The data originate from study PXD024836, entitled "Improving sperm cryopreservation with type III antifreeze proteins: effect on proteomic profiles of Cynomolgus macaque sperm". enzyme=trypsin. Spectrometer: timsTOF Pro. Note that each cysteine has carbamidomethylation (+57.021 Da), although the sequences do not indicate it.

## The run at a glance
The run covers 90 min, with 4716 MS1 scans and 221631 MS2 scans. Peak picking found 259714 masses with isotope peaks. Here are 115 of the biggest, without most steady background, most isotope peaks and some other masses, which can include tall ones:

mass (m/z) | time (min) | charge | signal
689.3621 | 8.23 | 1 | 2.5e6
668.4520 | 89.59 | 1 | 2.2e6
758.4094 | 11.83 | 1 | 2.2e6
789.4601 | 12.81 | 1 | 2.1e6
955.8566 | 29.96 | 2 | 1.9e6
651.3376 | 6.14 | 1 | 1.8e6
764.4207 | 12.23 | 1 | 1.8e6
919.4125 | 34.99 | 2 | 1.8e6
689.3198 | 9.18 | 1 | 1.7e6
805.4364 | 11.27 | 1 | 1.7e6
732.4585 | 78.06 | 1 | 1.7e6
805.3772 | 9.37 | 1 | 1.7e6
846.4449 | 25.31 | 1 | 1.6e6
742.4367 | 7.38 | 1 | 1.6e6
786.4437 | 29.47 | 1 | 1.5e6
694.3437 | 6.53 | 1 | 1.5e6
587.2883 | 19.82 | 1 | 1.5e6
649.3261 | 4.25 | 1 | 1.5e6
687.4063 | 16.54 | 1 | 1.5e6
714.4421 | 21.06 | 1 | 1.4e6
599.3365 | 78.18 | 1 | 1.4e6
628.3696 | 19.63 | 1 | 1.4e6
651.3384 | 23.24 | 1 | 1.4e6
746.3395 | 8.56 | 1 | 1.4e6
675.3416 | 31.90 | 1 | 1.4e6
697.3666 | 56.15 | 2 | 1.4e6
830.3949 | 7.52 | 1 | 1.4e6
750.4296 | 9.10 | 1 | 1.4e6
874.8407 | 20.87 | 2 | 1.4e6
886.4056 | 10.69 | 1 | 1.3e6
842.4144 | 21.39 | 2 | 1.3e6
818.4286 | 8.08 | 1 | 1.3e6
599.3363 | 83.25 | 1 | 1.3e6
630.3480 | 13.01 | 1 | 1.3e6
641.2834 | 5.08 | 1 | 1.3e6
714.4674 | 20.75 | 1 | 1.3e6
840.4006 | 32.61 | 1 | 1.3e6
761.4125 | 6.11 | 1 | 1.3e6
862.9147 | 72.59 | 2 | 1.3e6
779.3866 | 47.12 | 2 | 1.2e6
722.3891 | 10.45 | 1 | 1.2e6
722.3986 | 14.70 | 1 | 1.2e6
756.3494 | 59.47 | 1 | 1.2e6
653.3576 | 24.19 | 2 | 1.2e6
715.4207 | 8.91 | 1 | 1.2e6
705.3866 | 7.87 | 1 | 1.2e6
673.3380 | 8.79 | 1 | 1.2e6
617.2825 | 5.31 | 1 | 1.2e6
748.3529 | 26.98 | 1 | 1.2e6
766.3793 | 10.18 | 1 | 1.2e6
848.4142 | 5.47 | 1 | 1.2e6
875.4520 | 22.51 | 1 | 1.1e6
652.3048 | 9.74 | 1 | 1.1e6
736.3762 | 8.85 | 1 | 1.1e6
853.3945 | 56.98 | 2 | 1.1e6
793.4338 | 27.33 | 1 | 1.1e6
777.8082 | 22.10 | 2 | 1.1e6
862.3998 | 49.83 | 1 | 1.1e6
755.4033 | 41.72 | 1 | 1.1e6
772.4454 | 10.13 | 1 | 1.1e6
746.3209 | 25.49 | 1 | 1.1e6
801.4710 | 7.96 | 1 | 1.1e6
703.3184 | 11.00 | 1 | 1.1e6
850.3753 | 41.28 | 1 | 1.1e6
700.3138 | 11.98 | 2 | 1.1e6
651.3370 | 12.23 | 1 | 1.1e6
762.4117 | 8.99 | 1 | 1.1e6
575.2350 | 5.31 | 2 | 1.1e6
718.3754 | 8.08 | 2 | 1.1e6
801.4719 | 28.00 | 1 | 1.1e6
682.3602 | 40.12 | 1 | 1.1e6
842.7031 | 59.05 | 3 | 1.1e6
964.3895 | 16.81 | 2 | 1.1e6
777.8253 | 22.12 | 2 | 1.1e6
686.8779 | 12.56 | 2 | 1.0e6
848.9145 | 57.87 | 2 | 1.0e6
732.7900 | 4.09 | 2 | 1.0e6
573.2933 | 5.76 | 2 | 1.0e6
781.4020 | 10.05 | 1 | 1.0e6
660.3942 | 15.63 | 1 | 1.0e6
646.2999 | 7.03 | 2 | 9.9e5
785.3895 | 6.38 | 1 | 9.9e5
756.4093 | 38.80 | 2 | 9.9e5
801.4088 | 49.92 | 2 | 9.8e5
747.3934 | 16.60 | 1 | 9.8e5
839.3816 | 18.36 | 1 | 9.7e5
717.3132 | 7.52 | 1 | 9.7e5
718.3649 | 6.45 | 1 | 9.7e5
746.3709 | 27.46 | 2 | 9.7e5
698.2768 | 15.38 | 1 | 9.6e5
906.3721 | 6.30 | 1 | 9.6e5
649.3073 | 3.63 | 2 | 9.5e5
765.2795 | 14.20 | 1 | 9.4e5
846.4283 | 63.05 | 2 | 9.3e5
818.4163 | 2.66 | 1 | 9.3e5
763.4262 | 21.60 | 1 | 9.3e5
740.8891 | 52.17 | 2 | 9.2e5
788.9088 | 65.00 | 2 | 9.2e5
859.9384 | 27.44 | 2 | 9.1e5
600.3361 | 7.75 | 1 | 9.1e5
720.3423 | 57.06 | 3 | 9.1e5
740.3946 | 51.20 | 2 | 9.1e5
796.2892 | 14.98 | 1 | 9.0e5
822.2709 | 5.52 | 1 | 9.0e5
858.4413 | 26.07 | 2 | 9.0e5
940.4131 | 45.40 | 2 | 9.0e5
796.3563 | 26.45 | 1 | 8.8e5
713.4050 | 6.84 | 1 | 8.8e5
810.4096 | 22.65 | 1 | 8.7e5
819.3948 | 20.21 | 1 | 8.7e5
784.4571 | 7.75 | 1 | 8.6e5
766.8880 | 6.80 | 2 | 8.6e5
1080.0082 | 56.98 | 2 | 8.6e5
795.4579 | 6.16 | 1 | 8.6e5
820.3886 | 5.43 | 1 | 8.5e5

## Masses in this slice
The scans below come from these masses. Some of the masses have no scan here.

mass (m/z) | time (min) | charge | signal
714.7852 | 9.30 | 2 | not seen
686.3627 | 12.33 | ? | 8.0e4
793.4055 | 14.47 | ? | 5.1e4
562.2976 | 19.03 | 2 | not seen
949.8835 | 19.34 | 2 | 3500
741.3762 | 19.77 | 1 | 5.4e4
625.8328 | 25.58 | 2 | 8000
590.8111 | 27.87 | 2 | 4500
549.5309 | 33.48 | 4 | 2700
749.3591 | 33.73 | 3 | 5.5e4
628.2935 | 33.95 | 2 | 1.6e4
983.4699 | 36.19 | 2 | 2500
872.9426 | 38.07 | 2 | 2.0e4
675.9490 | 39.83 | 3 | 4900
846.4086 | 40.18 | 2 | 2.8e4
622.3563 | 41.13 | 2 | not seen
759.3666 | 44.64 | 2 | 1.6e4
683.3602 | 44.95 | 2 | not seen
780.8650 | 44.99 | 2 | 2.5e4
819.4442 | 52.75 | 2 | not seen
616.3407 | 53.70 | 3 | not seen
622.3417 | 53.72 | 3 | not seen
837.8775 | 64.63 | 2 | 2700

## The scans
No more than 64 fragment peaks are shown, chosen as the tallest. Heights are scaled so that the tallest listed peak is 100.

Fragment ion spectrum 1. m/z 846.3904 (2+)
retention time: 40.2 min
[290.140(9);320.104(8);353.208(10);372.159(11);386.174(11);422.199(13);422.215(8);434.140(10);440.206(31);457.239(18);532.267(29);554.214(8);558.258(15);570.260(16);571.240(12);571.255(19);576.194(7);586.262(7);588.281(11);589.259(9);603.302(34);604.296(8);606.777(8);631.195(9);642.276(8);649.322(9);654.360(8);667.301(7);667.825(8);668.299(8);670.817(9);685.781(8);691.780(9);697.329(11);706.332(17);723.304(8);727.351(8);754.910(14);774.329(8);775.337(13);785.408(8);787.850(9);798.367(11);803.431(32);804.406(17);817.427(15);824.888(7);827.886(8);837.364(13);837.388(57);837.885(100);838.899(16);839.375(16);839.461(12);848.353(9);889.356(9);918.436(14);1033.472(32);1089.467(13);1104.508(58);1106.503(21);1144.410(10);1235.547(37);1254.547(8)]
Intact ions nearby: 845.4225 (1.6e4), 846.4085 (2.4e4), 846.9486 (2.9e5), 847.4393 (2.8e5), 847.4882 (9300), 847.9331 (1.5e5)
Match: QISQMADDTVAELDR
Match probability: 99%
Matched peaks: 290.140 -> y2 | 440.206 -> b4-NH3 | 457.239 -> b4 | 532.267 -> y4 | 570.260 -> b5-H2O | 571.255 -> b5-NH3 | 588.281 -> b5 | 603.302 -> y5 | 642.276 -> b6-NH3 | 774.329 -> b7 | 785.408 -> y7-H2O | 803.431 -> y7 | 837.388 -> prec-H2O(2+) | 837.885 -> prec-NH3(2+) | 889.356 -> b8 | 918.436 -> y8 | 1033.472 -> y9 | 1089.467 -> b10 | 1104.508 -> y10 | 1235.547 -> y11

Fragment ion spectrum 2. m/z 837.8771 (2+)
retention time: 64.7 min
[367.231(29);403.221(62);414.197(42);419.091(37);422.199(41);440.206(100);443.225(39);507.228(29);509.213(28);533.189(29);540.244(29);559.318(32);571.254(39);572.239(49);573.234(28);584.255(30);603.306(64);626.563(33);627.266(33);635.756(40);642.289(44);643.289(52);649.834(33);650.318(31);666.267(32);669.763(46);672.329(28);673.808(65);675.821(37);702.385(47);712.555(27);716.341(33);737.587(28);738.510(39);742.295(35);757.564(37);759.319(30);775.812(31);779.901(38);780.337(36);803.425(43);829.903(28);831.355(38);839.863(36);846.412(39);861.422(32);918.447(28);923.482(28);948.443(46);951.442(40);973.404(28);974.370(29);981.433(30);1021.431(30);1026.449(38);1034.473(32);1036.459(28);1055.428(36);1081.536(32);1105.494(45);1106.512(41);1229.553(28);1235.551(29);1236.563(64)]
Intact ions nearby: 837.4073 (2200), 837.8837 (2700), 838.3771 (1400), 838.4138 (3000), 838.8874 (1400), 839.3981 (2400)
Compared with scan 1, this peptide measures about 17.03 Da lighter. The peaks in common include scan 1's y5, y7, y8 and y11. Shifted by that mass: scan 1's b4 to 440.206, b5 to 571.254.
Match: (pyro)-QISQMADDTVAELDR
Match probability: 99%
Matched peaks: 422.199 -> b4-H2O | 440.206 -> b4 | 571.254 -> b5 | 603.306 -> y5 | 642.289 -> b6 | 673.808 -> y12-NH3(2+) | 702.385 -> y6 | 803.425 -> y7 | 918.447 -> y8 | 973.404 -> b9 | 1055.428 -> b10-NH3 | 1235.551 -> y11

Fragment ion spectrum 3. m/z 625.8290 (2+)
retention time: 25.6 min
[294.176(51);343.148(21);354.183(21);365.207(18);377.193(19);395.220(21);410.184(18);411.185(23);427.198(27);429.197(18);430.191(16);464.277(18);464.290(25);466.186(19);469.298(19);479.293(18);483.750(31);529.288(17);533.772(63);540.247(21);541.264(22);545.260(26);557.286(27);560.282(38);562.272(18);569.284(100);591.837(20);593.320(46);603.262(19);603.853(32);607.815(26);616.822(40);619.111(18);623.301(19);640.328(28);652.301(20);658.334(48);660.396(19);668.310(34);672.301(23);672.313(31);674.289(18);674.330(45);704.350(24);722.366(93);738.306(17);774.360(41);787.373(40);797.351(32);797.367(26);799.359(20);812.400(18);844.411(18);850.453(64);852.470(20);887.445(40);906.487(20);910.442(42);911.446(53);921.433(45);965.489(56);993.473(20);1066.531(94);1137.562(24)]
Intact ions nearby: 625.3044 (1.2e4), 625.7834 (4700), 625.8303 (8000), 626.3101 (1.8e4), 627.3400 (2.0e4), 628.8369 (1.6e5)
Match: IATDKEEVAFK
Match probability: 99%
Matched peaks: 294.176 -> y2 | 365.207 -> y3 | 464.290 -> y4 | 529.288 -> b5 | 533.772 -> y9(2+) | 560.282 -> y10-H2O(2+) | 569.284 -> y10(2+) | 593.320 -> y5 | 616.822 -> prec-H2O(2+) | 640.328 -> b6-H2O | 658.334 -> b6 | 704.350 -> y6-H2O | 722.366 -> y6 | 787.373 -> b7 | 850.453 -> y7 | 965.489 -> y8 | 1066.531 -> y9 | 1137.562 -> y10

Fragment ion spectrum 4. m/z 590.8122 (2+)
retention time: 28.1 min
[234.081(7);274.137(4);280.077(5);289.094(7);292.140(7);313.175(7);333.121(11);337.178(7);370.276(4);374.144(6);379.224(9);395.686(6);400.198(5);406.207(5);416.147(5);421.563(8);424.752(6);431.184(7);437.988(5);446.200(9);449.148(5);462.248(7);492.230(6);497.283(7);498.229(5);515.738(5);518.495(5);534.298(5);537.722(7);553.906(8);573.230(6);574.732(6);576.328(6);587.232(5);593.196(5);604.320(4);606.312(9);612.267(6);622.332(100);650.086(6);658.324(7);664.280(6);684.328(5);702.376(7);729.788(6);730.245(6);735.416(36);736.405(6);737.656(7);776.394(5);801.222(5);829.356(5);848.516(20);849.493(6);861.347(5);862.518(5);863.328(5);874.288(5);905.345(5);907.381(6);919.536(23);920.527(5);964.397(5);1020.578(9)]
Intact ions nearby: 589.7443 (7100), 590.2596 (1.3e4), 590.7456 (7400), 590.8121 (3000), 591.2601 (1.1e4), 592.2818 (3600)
Match: CTALLPVNHR
Match probability: 99%
Matched peaks: 333.121 -> b3 | 424.752 -> y7(2+) | 446.200 -> b4 | 622.332 -> y5 | 735.416 -> y6 | 919.536 -> y8 | 1020.578 -> y9

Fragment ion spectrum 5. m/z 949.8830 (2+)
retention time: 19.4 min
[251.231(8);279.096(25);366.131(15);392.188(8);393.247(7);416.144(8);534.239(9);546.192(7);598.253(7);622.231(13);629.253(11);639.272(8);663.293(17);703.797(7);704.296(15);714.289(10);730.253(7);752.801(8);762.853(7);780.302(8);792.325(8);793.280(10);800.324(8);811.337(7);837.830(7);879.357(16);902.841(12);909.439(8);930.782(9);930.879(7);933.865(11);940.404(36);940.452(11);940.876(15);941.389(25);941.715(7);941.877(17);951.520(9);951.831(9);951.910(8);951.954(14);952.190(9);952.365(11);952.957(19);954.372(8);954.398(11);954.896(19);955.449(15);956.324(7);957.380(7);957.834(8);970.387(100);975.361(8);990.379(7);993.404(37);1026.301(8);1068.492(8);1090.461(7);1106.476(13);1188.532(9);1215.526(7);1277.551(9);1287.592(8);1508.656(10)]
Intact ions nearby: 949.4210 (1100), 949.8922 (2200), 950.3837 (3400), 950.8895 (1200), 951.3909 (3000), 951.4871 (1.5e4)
Match: YDVDEGNINSEEEETR
Match probability: 99%
Matched peaks: 279.096 -> b2 | 534.239 -> y4 | 622.231 -> b5 | 639.272 -> y11(2+) | 663.293 -> y5 | 703.797 -> y12(2+) | 752.801 -> y13-NH3(2+) | 792.325 -> y6 | 793.280 -> b7 | 879.357 -> y7 | 940.876 -> prec-H2O(2+) | 941.389 -> prec-NH3(2+) | 993.404 -> y8 | 1106.476 -> y9 | 1277.551 -> y11

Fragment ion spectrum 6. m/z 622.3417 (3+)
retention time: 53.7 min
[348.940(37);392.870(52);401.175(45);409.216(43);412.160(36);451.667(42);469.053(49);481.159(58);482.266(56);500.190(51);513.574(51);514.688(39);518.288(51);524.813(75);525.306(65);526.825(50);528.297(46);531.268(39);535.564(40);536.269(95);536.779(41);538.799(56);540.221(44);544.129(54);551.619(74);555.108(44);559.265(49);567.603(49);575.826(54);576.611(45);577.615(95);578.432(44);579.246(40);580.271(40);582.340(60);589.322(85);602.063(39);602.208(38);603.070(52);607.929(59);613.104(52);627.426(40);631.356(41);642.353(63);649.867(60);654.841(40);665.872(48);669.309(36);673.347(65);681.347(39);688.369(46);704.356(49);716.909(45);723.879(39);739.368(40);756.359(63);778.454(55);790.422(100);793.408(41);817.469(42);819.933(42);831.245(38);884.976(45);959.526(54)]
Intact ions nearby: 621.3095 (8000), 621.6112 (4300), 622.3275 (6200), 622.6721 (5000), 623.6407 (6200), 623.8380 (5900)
Match: VGEHILKEGLTIWNQK
Match probability: 90%
Matched peaks: 482.266 -> b9(2+) | 536.269 -> y9-NH3(2+) | 538.799 -> b10(2+) | 589.322 -> b11(2+) | 631.356 -> b6-H2O | 688.369 -> y5 | 959.526 -> y8

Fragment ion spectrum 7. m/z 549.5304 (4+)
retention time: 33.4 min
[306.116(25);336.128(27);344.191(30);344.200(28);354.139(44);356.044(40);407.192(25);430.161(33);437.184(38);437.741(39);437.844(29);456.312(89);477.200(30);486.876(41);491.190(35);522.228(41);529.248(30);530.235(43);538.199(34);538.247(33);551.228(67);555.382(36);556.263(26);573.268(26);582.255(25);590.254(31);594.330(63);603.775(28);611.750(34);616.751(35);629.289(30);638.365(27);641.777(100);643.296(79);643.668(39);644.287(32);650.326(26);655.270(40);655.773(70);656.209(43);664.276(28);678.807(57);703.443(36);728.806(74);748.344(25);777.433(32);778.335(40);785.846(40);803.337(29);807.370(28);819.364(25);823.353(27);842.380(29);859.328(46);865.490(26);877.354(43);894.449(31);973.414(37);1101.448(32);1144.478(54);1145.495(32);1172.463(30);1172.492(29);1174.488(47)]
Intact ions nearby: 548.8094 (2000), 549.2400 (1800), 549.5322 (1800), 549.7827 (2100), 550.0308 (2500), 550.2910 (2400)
Match: AISHEHSPS(-h2o)DLEAHFVPLVK
Match probability: 10%
Lower-ranked matches: AISHEHSPSD(-h2o)LEAHFVPLVK (10%); AISHEHS(-h2o)PSDLEAHFVPLVK (10%)
Localization is not certain.
Matched peaks under the best match: 456.312 -> y4 | 522.228 -> b10(2+) | 538.247 -> b5 | 555.382 -> y5 | 643.296 -> b12(2+) | 678.807 -> b13(2+)

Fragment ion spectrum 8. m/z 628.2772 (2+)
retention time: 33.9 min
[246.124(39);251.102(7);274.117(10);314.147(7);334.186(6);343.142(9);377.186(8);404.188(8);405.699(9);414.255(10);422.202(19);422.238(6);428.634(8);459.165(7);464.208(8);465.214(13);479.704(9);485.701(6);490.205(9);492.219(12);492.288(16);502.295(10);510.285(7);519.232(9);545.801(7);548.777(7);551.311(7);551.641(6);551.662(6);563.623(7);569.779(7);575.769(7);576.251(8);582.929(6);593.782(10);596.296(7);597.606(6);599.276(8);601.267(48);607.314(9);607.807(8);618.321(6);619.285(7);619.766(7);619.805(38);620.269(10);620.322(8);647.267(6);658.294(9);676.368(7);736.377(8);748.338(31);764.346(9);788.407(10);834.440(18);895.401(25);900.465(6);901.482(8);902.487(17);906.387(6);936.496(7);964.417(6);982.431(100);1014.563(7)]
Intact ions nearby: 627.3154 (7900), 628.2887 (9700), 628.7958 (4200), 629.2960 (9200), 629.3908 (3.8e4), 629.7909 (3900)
Match: CISFFHGMEK
Match probability: 90%
Matched peaks: 246.124 -> a2 | 274.117 -> b2 | 343.142 -> b3-H2O | 464.208 -> y4 | 490.205 -> b4-H2O | 519.232 -> internal-SFFH | 601.267 -> y5 | 619.766 -> prec-NH3(2+) | 620.269 -> prec-NH3(2+) M+1 | 748.338 -> y6 | 895.401 -> y7 | 964.417 -> y8-H2O | 982.431 -> y8

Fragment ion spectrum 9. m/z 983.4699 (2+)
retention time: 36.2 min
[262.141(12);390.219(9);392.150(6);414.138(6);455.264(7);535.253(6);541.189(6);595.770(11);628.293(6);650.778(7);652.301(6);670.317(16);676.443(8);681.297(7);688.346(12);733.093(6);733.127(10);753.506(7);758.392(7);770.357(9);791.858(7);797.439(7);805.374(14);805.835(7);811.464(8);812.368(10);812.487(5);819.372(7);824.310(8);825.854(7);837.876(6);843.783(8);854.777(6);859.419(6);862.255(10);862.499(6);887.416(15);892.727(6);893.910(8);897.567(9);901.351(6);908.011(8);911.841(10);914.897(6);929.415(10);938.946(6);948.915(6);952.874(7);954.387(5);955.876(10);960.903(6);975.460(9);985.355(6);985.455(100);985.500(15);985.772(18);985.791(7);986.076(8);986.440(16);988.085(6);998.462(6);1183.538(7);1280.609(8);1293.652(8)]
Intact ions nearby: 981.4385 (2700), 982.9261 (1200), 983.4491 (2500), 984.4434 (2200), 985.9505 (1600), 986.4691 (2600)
Match: LIMTNNPPPCSITHQDK
Match probability: 55%
Matched peaks: 262.141 -> y2 | 628.293 -> y5 | 670.317 -> b6-NH3

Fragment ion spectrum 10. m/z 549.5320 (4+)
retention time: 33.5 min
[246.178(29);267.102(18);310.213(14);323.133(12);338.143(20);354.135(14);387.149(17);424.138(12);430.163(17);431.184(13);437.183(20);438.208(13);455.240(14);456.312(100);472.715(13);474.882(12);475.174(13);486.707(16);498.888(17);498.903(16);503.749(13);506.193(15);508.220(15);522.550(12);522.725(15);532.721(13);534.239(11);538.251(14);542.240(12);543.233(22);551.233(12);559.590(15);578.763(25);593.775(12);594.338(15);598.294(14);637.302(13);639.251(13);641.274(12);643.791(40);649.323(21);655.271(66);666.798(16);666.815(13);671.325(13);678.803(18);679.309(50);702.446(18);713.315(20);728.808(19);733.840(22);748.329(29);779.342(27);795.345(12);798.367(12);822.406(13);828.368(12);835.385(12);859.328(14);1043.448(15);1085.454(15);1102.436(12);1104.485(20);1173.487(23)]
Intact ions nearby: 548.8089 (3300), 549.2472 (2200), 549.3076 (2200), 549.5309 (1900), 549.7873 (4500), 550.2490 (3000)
Match: AISHEHSPS(-h2o)DLEAHFVPLVK
Match probability: 10%
Lower-ranked matches: AISHEHSPSD(-h2o)LEAHFVPLVK (10%); AISHEHS(-h2o)PSDLEAHFVPLVK (10%)
Localization is not certain.
Matched peaks under the best match: 246.178 -> y2 | 456.312 -> y4 | 538.251 -> b5 | 578.763 -> b11(2+) | 678.803 -> b13(2+) | 702.446 -> y6 | 1043.448 -> b10

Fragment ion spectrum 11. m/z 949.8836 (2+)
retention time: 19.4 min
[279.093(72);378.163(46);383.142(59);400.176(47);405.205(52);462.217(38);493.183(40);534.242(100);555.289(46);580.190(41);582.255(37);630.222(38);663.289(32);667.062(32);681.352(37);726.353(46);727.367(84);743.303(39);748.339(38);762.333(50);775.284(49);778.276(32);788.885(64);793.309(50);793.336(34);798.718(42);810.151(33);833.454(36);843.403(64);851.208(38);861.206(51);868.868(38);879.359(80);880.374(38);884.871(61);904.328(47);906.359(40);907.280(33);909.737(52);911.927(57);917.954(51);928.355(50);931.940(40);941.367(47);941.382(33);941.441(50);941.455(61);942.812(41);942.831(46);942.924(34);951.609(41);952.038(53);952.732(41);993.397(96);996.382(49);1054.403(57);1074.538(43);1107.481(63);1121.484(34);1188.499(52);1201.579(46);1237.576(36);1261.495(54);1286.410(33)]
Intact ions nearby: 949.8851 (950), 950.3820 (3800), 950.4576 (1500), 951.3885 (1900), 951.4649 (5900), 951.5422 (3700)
The same precursor as scan 5 and at about the same time. The peaks in common include scan 5's b2, y4, y5, y7 and y8.
Match: YDVDEGNINSEEEETR
Match probability: 99%
Matched peaks: 279.093 -> b2 | 378.163 -> b3 | 405.205 -> y3 | 493.183 -> b4 | 534.242 -> y4 | 663.289 -> y5 | 775.284 -> b7-H2O | 793.309 -> b7 | 879.359 -> y7 | 906.359 -> b8 | 941.382 -> prec-NH3(2+) | 993.397 -> y8

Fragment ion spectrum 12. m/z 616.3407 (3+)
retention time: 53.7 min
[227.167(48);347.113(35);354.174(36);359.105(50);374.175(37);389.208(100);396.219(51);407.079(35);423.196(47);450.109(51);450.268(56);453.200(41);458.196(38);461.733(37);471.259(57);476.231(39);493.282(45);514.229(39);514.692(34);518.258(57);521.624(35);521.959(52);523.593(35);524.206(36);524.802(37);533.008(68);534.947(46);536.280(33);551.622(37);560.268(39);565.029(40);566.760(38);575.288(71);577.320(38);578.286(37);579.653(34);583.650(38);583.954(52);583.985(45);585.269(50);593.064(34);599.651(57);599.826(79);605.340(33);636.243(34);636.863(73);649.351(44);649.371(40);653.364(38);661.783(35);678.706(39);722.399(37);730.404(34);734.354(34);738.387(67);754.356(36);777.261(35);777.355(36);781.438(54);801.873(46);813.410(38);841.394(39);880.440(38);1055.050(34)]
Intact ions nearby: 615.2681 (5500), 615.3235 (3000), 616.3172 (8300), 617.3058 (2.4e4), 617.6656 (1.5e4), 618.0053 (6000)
Match: VGEHILKEGLT(-h2o)IWNQK
Match probability: 25%
Lower-ranked matches: VGEHILKE(-h2o)GLTIWNQK (15%)
Localization is not certain.
Matched peaks under the best match: 389.208 -> y3 | 423.196 -> b4 | 471.259 -> y8(2+) | 536.280 -> b5 | 575.288 -> y4 | 599.826 -> y10(2+) | 636.863 -> b12(2+) | 781.438 -> y13(2+)

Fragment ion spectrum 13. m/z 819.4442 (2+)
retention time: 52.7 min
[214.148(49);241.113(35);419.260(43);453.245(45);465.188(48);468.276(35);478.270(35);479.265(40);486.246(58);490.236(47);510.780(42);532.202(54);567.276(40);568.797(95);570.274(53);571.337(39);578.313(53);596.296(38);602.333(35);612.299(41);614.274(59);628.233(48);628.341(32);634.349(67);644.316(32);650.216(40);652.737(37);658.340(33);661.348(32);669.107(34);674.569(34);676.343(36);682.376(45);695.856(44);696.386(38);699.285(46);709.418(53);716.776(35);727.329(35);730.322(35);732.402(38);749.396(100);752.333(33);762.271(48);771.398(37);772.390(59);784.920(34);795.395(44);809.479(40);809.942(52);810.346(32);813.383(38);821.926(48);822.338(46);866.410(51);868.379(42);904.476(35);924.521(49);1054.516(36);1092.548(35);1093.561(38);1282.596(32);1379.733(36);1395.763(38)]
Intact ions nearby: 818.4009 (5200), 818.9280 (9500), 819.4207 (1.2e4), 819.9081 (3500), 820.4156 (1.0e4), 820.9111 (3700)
Match: GQKQLENALTAHLSK
Match probability: 55%
Matched peaks: 568.797 -> b11-H2O(2+)

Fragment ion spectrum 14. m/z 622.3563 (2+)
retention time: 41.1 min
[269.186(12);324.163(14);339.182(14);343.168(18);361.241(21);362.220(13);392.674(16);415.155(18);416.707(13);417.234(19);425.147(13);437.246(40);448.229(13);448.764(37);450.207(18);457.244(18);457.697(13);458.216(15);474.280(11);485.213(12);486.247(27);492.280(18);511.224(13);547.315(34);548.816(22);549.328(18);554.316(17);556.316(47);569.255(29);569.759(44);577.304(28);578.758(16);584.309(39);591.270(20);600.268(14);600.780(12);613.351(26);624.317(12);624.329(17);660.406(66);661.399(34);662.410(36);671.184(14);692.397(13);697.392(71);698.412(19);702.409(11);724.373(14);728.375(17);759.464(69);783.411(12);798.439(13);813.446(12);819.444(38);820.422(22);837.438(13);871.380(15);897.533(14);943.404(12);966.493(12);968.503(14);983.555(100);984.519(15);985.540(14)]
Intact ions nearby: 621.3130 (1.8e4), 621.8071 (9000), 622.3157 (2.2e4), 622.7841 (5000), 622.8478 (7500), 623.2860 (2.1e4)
Match: FISHVIWTLK
Match probability: 99%
Matched peaks: 324.163 -> internal-SHV | 361.241 -> y3 | 437.246 -> internal-ISHV | 448.764 -> y7(2+) | 492.280 -> y8(2+) | 547.315 -> y4 | 548.816 -> y9(2+) | 556.316 -> a5 | 584.309 -> b5 | 613.351 -> prec-H2O(2+) | 697.392 -> b6 | 759.464 -> y6 | 983.555 -> y8 | 984.519 -> b8

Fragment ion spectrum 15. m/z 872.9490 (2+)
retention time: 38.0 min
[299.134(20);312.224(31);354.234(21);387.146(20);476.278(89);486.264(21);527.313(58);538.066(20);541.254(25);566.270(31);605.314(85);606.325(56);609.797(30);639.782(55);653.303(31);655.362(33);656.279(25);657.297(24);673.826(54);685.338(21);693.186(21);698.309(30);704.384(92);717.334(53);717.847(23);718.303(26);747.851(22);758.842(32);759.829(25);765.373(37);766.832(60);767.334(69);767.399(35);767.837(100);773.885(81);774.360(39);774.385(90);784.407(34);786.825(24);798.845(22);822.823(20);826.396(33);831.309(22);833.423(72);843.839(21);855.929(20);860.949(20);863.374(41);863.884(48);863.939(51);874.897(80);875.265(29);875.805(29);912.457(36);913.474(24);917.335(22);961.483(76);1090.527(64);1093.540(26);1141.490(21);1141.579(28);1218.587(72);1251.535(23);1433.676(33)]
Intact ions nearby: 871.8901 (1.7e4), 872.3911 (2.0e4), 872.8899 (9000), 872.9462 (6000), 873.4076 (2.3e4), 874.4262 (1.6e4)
Match: VVLSQQEQEVESTLR
Match probability: 99%
Matched peaks: 312.224 -> b3 | 387.146 -> internal-EQE | 476.278 -> y4 | 527.313 -> b5 | 605.314 -> y5 | 609.797 -> y10(2+) | 655.362 -> b6 | 673.826 -> y11(2+) | 704.384 -> y6 | 717.334 -> y12(2+) | 765.373 -> y13-NH3(2+) | 767.399 -> b7-NH3 | 773.885 -> y13(2+) | 774.385 -> y13(2+) M+1 | 784.407 -> b7 | 833.423 -> y7 | 863.939 -> prec-H2O(2+) | 912.457 -> b8 | 961.483 -> y8 | 1090.527 -> y9 | 1218.587 -> y10 | 1433.676 -> y12

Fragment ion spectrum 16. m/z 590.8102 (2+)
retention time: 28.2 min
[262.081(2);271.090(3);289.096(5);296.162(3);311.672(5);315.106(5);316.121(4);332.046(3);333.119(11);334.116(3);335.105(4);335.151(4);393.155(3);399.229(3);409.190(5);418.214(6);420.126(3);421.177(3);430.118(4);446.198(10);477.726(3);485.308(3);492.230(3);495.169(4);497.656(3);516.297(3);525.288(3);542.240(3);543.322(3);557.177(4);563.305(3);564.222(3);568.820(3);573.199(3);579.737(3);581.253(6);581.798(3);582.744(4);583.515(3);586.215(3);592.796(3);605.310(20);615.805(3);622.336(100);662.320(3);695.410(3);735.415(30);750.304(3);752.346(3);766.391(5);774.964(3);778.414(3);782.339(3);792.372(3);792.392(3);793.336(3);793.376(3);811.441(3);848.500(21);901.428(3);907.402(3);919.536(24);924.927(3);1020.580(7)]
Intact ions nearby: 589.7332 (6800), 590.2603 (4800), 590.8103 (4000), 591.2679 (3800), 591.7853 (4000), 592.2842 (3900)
The same precursor as scan 4 and at about the same time. Recurring here: scan 4's b3, b4, y5, y6, y8 and y9.
Match: CTALLPVNHR
Match probability: 99%
Matched peaks: 262.081 -> b2 | 311.672 -> y5(2+) | 315.106 -> b3-H2O | 333.119 -> b3 | 409.190 -> y3-NH3 | 446.198 -> b4 | 525.288 -> y4 | 581.798 -> prec-H2O(2+) | 605.310 -> y5-NH3 | 622.336 -> y5 | 735.415 -> y6 | 848.500 -> y7 | 919.536 -> y8 | 1020.580 -> y9

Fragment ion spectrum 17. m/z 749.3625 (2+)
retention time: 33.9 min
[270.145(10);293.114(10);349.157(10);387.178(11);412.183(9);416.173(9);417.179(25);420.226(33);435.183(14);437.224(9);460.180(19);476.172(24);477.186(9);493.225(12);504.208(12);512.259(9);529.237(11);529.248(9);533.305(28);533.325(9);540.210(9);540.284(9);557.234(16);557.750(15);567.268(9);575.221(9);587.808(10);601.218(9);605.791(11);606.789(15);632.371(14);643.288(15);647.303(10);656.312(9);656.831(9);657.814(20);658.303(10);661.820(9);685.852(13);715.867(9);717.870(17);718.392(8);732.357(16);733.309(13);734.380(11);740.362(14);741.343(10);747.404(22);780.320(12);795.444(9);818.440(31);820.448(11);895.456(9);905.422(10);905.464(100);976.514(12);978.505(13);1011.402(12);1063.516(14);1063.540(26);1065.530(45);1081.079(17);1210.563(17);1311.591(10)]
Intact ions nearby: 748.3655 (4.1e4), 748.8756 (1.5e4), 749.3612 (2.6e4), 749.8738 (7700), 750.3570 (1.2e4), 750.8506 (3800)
Match: VSTM(ox)SASADVLAMAK
Match probability: 99%
Matched peaks: 270.145 -> b3-H2O | 417.179 -> b4-H2O | 420.226 -> y4 | 435.183 -> b4 | 504.208 -> b5-H2O | 533.305 -> y5 | 605.791 -> y12(2+) | 632.371 -> y6 | 647.303 -> y13-H2O(2+) | 656.312 -> y13(2+) | 733.309 -> b8-H2O | 740.362 -> prec-H2O(2+) | 747.404 -> y7 | 818.440 -> y8 | 905.464 -> y9 | 976.514 -> y10 | 1063.540 -> y11 | 1210.563 -> y12

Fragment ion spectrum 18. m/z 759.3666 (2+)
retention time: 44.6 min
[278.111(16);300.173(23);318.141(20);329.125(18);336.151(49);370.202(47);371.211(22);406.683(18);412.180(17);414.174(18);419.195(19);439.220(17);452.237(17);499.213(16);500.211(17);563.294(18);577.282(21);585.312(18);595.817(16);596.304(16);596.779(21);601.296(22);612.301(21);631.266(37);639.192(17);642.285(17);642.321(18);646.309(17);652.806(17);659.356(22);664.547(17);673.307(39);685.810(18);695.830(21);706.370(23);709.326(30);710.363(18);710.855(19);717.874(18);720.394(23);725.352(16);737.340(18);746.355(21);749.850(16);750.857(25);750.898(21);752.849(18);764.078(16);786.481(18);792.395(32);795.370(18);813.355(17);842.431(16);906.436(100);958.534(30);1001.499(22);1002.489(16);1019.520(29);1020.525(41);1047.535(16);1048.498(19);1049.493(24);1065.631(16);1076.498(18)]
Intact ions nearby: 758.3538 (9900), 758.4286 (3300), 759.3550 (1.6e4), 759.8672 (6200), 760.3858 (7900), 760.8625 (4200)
Match: STFYLNSSGLICR
Match probability: 70%
Matched peaks: 318.141 -> b3-H2O | 336.151 -> b3 | 412.180 -> internal-TFY | 499.213 -> b4 | 612.301 -> b5 | 750.857 -> prec-NH3(2+) | 792.395 -> y7 | 906.436 -> y8 | 1002.489 -> y9-NH3 | 1019.520 -> y9

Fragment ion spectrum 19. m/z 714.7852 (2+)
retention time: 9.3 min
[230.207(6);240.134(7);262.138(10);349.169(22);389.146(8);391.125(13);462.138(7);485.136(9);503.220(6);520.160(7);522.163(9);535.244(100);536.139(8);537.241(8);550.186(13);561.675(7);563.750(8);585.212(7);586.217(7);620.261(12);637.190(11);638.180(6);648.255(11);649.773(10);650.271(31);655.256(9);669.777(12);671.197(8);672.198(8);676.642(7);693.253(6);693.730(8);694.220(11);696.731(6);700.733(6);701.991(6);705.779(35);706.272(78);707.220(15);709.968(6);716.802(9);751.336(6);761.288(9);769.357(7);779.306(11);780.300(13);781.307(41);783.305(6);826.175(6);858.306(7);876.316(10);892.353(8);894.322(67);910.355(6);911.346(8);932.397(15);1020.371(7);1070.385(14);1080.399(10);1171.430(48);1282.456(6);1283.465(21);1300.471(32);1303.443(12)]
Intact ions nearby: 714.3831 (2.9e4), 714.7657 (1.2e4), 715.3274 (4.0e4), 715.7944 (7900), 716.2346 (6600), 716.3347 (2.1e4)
Match: KETCEMDWSDK
Match probability: 99%
Matched peaks: 240.134 -> b2-H2O | 262.138 -> y2 | 349.169 -> y3 | 391.125 -> internal-ETC | 522.163 -> internal-TCEM | 535.244 -> y4 | 536.139 -> internal-CEMD | 586.217 -> y9(2+) | 620.261 -> a5 | 648.255 -> b5 | 650.271 -> y5 | 705.779 -> prec-H2O(2+) | 706.272 -> prec-NH3(2+) | 761.288 -> b6-H2O | 779.306 -> b6 | 781.307 -> y6 | 876.316 -> b7-H2O | 892.353 -> y7-H2O | 894.322 -> b7 | 910.355 -> y7 | 1070.385 -> y8 | 1080.399 -> b8 | 1171.430 -> y9 | 1282.456 -> b10 | 1283.465 -> y10-NH3 | 1300.471 -> y10

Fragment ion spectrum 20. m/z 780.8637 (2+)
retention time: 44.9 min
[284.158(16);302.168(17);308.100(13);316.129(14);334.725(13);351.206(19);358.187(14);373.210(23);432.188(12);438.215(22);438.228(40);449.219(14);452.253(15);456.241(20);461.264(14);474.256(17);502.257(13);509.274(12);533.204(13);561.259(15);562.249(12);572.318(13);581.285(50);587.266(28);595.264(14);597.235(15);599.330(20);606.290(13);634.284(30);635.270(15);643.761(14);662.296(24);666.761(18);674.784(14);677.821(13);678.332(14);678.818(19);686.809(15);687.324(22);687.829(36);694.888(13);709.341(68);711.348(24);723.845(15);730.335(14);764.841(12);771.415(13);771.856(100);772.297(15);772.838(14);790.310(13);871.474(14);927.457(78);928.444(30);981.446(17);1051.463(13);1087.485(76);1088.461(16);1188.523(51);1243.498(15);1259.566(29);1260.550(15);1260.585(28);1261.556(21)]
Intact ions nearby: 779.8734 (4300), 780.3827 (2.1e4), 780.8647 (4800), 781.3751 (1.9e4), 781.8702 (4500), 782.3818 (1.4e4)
Match: TSLATCFAQETFGK
Match probability: 99%
Matched peaks: 284.158 -> b3-H2O | 302.168 -> b3 | 351.206 -> y3 | 373.210 -> b4 | 452.253 -> y4 | 456.241 -> b5-H2O | 474.256 -> b5 | 581.285 -> y5 | 606.290 -> a6 | 634.284 -> b6 | 677.821 -> y12-H2O(2+) | 678.332 -> y12-NH3(2+) | 709.341 -> y6 | 730.335 -> y13(2+) | 771.856 -> prec-H2O(2+) | 927.457 -> y8 | 1087.485 -> y9 | 1188.523 -> y10 | 1259.566 -> y11

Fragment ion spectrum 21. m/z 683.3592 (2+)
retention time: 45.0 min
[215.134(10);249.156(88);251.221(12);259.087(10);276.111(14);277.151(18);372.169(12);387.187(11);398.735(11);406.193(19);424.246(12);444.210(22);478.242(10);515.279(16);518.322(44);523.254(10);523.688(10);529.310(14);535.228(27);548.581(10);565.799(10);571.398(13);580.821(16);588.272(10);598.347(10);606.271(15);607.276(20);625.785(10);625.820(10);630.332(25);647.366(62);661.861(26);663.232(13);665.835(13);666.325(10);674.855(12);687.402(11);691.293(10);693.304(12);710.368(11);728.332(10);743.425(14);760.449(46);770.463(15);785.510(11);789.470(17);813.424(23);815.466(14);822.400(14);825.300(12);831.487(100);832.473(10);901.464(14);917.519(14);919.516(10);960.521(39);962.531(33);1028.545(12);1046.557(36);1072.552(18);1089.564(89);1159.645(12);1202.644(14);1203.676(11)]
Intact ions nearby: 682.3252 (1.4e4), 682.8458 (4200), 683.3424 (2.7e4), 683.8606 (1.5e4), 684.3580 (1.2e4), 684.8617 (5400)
Match: YIEEAIEK(carb)LSK
Match probability: 90%
Matched peaks: 249.156 -> a2 | 277.151 -> b2 | 406.193 -> b3 | 518.322 -> y4 | 535.228 -> b4 | 606.271 -> b5 | 630.332 -> y5-NH3 | 647.366 -> y5 | 674.855 -> prec-NH3(2+) | 743.425 -> y6-NH3 | 760.449 -> y6 | 831.487 -> y7 | 960.521 -> y8 | 1072.552 -> y9-NH3 | 1089.564 -> y9 | 1202.644 -> y10

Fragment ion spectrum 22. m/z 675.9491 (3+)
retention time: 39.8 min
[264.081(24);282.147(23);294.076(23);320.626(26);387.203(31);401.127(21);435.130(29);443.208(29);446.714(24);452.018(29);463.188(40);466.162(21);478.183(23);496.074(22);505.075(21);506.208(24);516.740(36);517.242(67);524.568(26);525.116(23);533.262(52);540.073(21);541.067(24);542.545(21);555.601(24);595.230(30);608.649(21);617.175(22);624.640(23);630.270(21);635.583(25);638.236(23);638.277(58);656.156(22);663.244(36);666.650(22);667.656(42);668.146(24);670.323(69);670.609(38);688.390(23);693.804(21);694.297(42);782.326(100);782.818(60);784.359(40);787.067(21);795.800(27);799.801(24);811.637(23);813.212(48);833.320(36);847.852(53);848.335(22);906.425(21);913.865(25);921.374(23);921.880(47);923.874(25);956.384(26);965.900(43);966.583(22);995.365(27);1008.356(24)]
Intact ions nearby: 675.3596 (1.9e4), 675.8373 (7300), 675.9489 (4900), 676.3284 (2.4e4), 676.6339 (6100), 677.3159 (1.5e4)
Match: PSFMCQAGDFTNHNGTGGK
Match probability: 99%
Matched peaks: 443.208 -> y9(2+) | 516.740 -> y10(2+) | 533.262 -> y6 | 638.277 -> y13(2+) | 670.323 -> y7 | 693.804 -> y14-NH3(2+) | 782.326 -> y15(2+) | 784.359 -> y8 | 795.800 -> b14-NH3(2+) | 847.852 -> y16(2+) | 921.374 -> y17(2+) | 921.880 -> y17(2+) M+1 | 956.384 -> y18-NH3(2+)

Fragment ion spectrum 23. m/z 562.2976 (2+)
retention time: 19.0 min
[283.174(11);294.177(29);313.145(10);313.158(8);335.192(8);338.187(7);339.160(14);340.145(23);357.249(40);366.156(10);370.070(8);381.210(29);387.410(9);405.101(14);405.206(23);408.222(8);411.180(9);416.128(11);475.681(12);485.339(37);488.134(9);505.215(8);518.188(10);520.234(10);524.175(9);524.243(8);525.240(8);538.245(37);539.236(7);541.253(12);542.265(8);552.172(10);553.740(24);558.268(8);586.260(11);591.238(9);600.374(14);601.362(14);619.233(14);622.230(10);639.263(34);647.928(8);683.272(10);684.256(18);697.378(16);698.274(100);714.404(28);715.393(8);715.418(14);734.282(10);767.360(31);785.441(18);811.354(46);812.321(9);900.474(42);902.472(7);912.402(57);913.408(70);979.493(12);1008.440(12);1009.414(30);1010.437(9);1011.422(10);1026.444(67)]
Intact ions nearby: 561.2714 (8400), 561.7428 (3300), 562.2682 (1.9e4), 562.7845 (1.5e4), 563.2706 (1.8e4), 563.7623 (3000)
Match: unidentified

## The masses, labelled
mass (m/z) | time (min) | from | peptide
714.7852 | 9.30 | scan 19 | KETCEMDWSDK
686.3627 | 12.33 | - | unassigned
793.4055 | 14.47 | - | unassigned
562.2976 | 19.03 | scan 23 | unassigned
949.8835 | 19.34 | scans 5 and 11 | YDVDEGNINSEEEETR
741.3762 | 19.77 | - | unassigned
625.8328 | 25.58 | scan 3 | IATDKEEVAFK
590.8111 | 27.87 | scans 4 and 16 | CTALLPVNHR
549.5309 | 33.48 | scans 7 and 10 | AISHEHSPS(-h2o)DLEAHFVPLVK (only a guess)
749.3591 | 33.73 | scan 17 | VSTM(ox)SASADVLAMAK
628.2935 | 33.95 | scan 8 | CISFFHGMEK
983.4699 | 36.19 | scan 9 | LIMTNNPPPCSITHQDK (uncertain)
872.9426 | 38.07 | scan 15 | VVLSQQEQEVESTLR
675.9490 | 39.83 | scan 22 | PSFMCQAGDFTNHNGTGGK
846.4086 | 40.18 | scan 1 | QISQMADDTVAELDR
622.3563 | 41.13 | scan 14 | FISHVIWTLK
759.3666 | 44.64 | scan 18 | STFYLNSSGLICR (uncertain)
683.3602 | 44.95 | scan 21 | YIEEAIEK(carb)LSK
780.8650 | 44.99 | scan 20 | TSLATCFAQETFGK
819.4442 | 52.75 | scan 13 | GQKQLENALTAHLSK (uncertain)
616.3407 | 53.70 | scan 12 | VGEHILKEGLT(-h2o)IWNQK (only a guess)
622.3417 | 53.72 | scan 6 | VGEHILKEGLTIWNQK
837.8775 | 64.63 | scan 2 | (pyro)-QISQMADDTVAELDR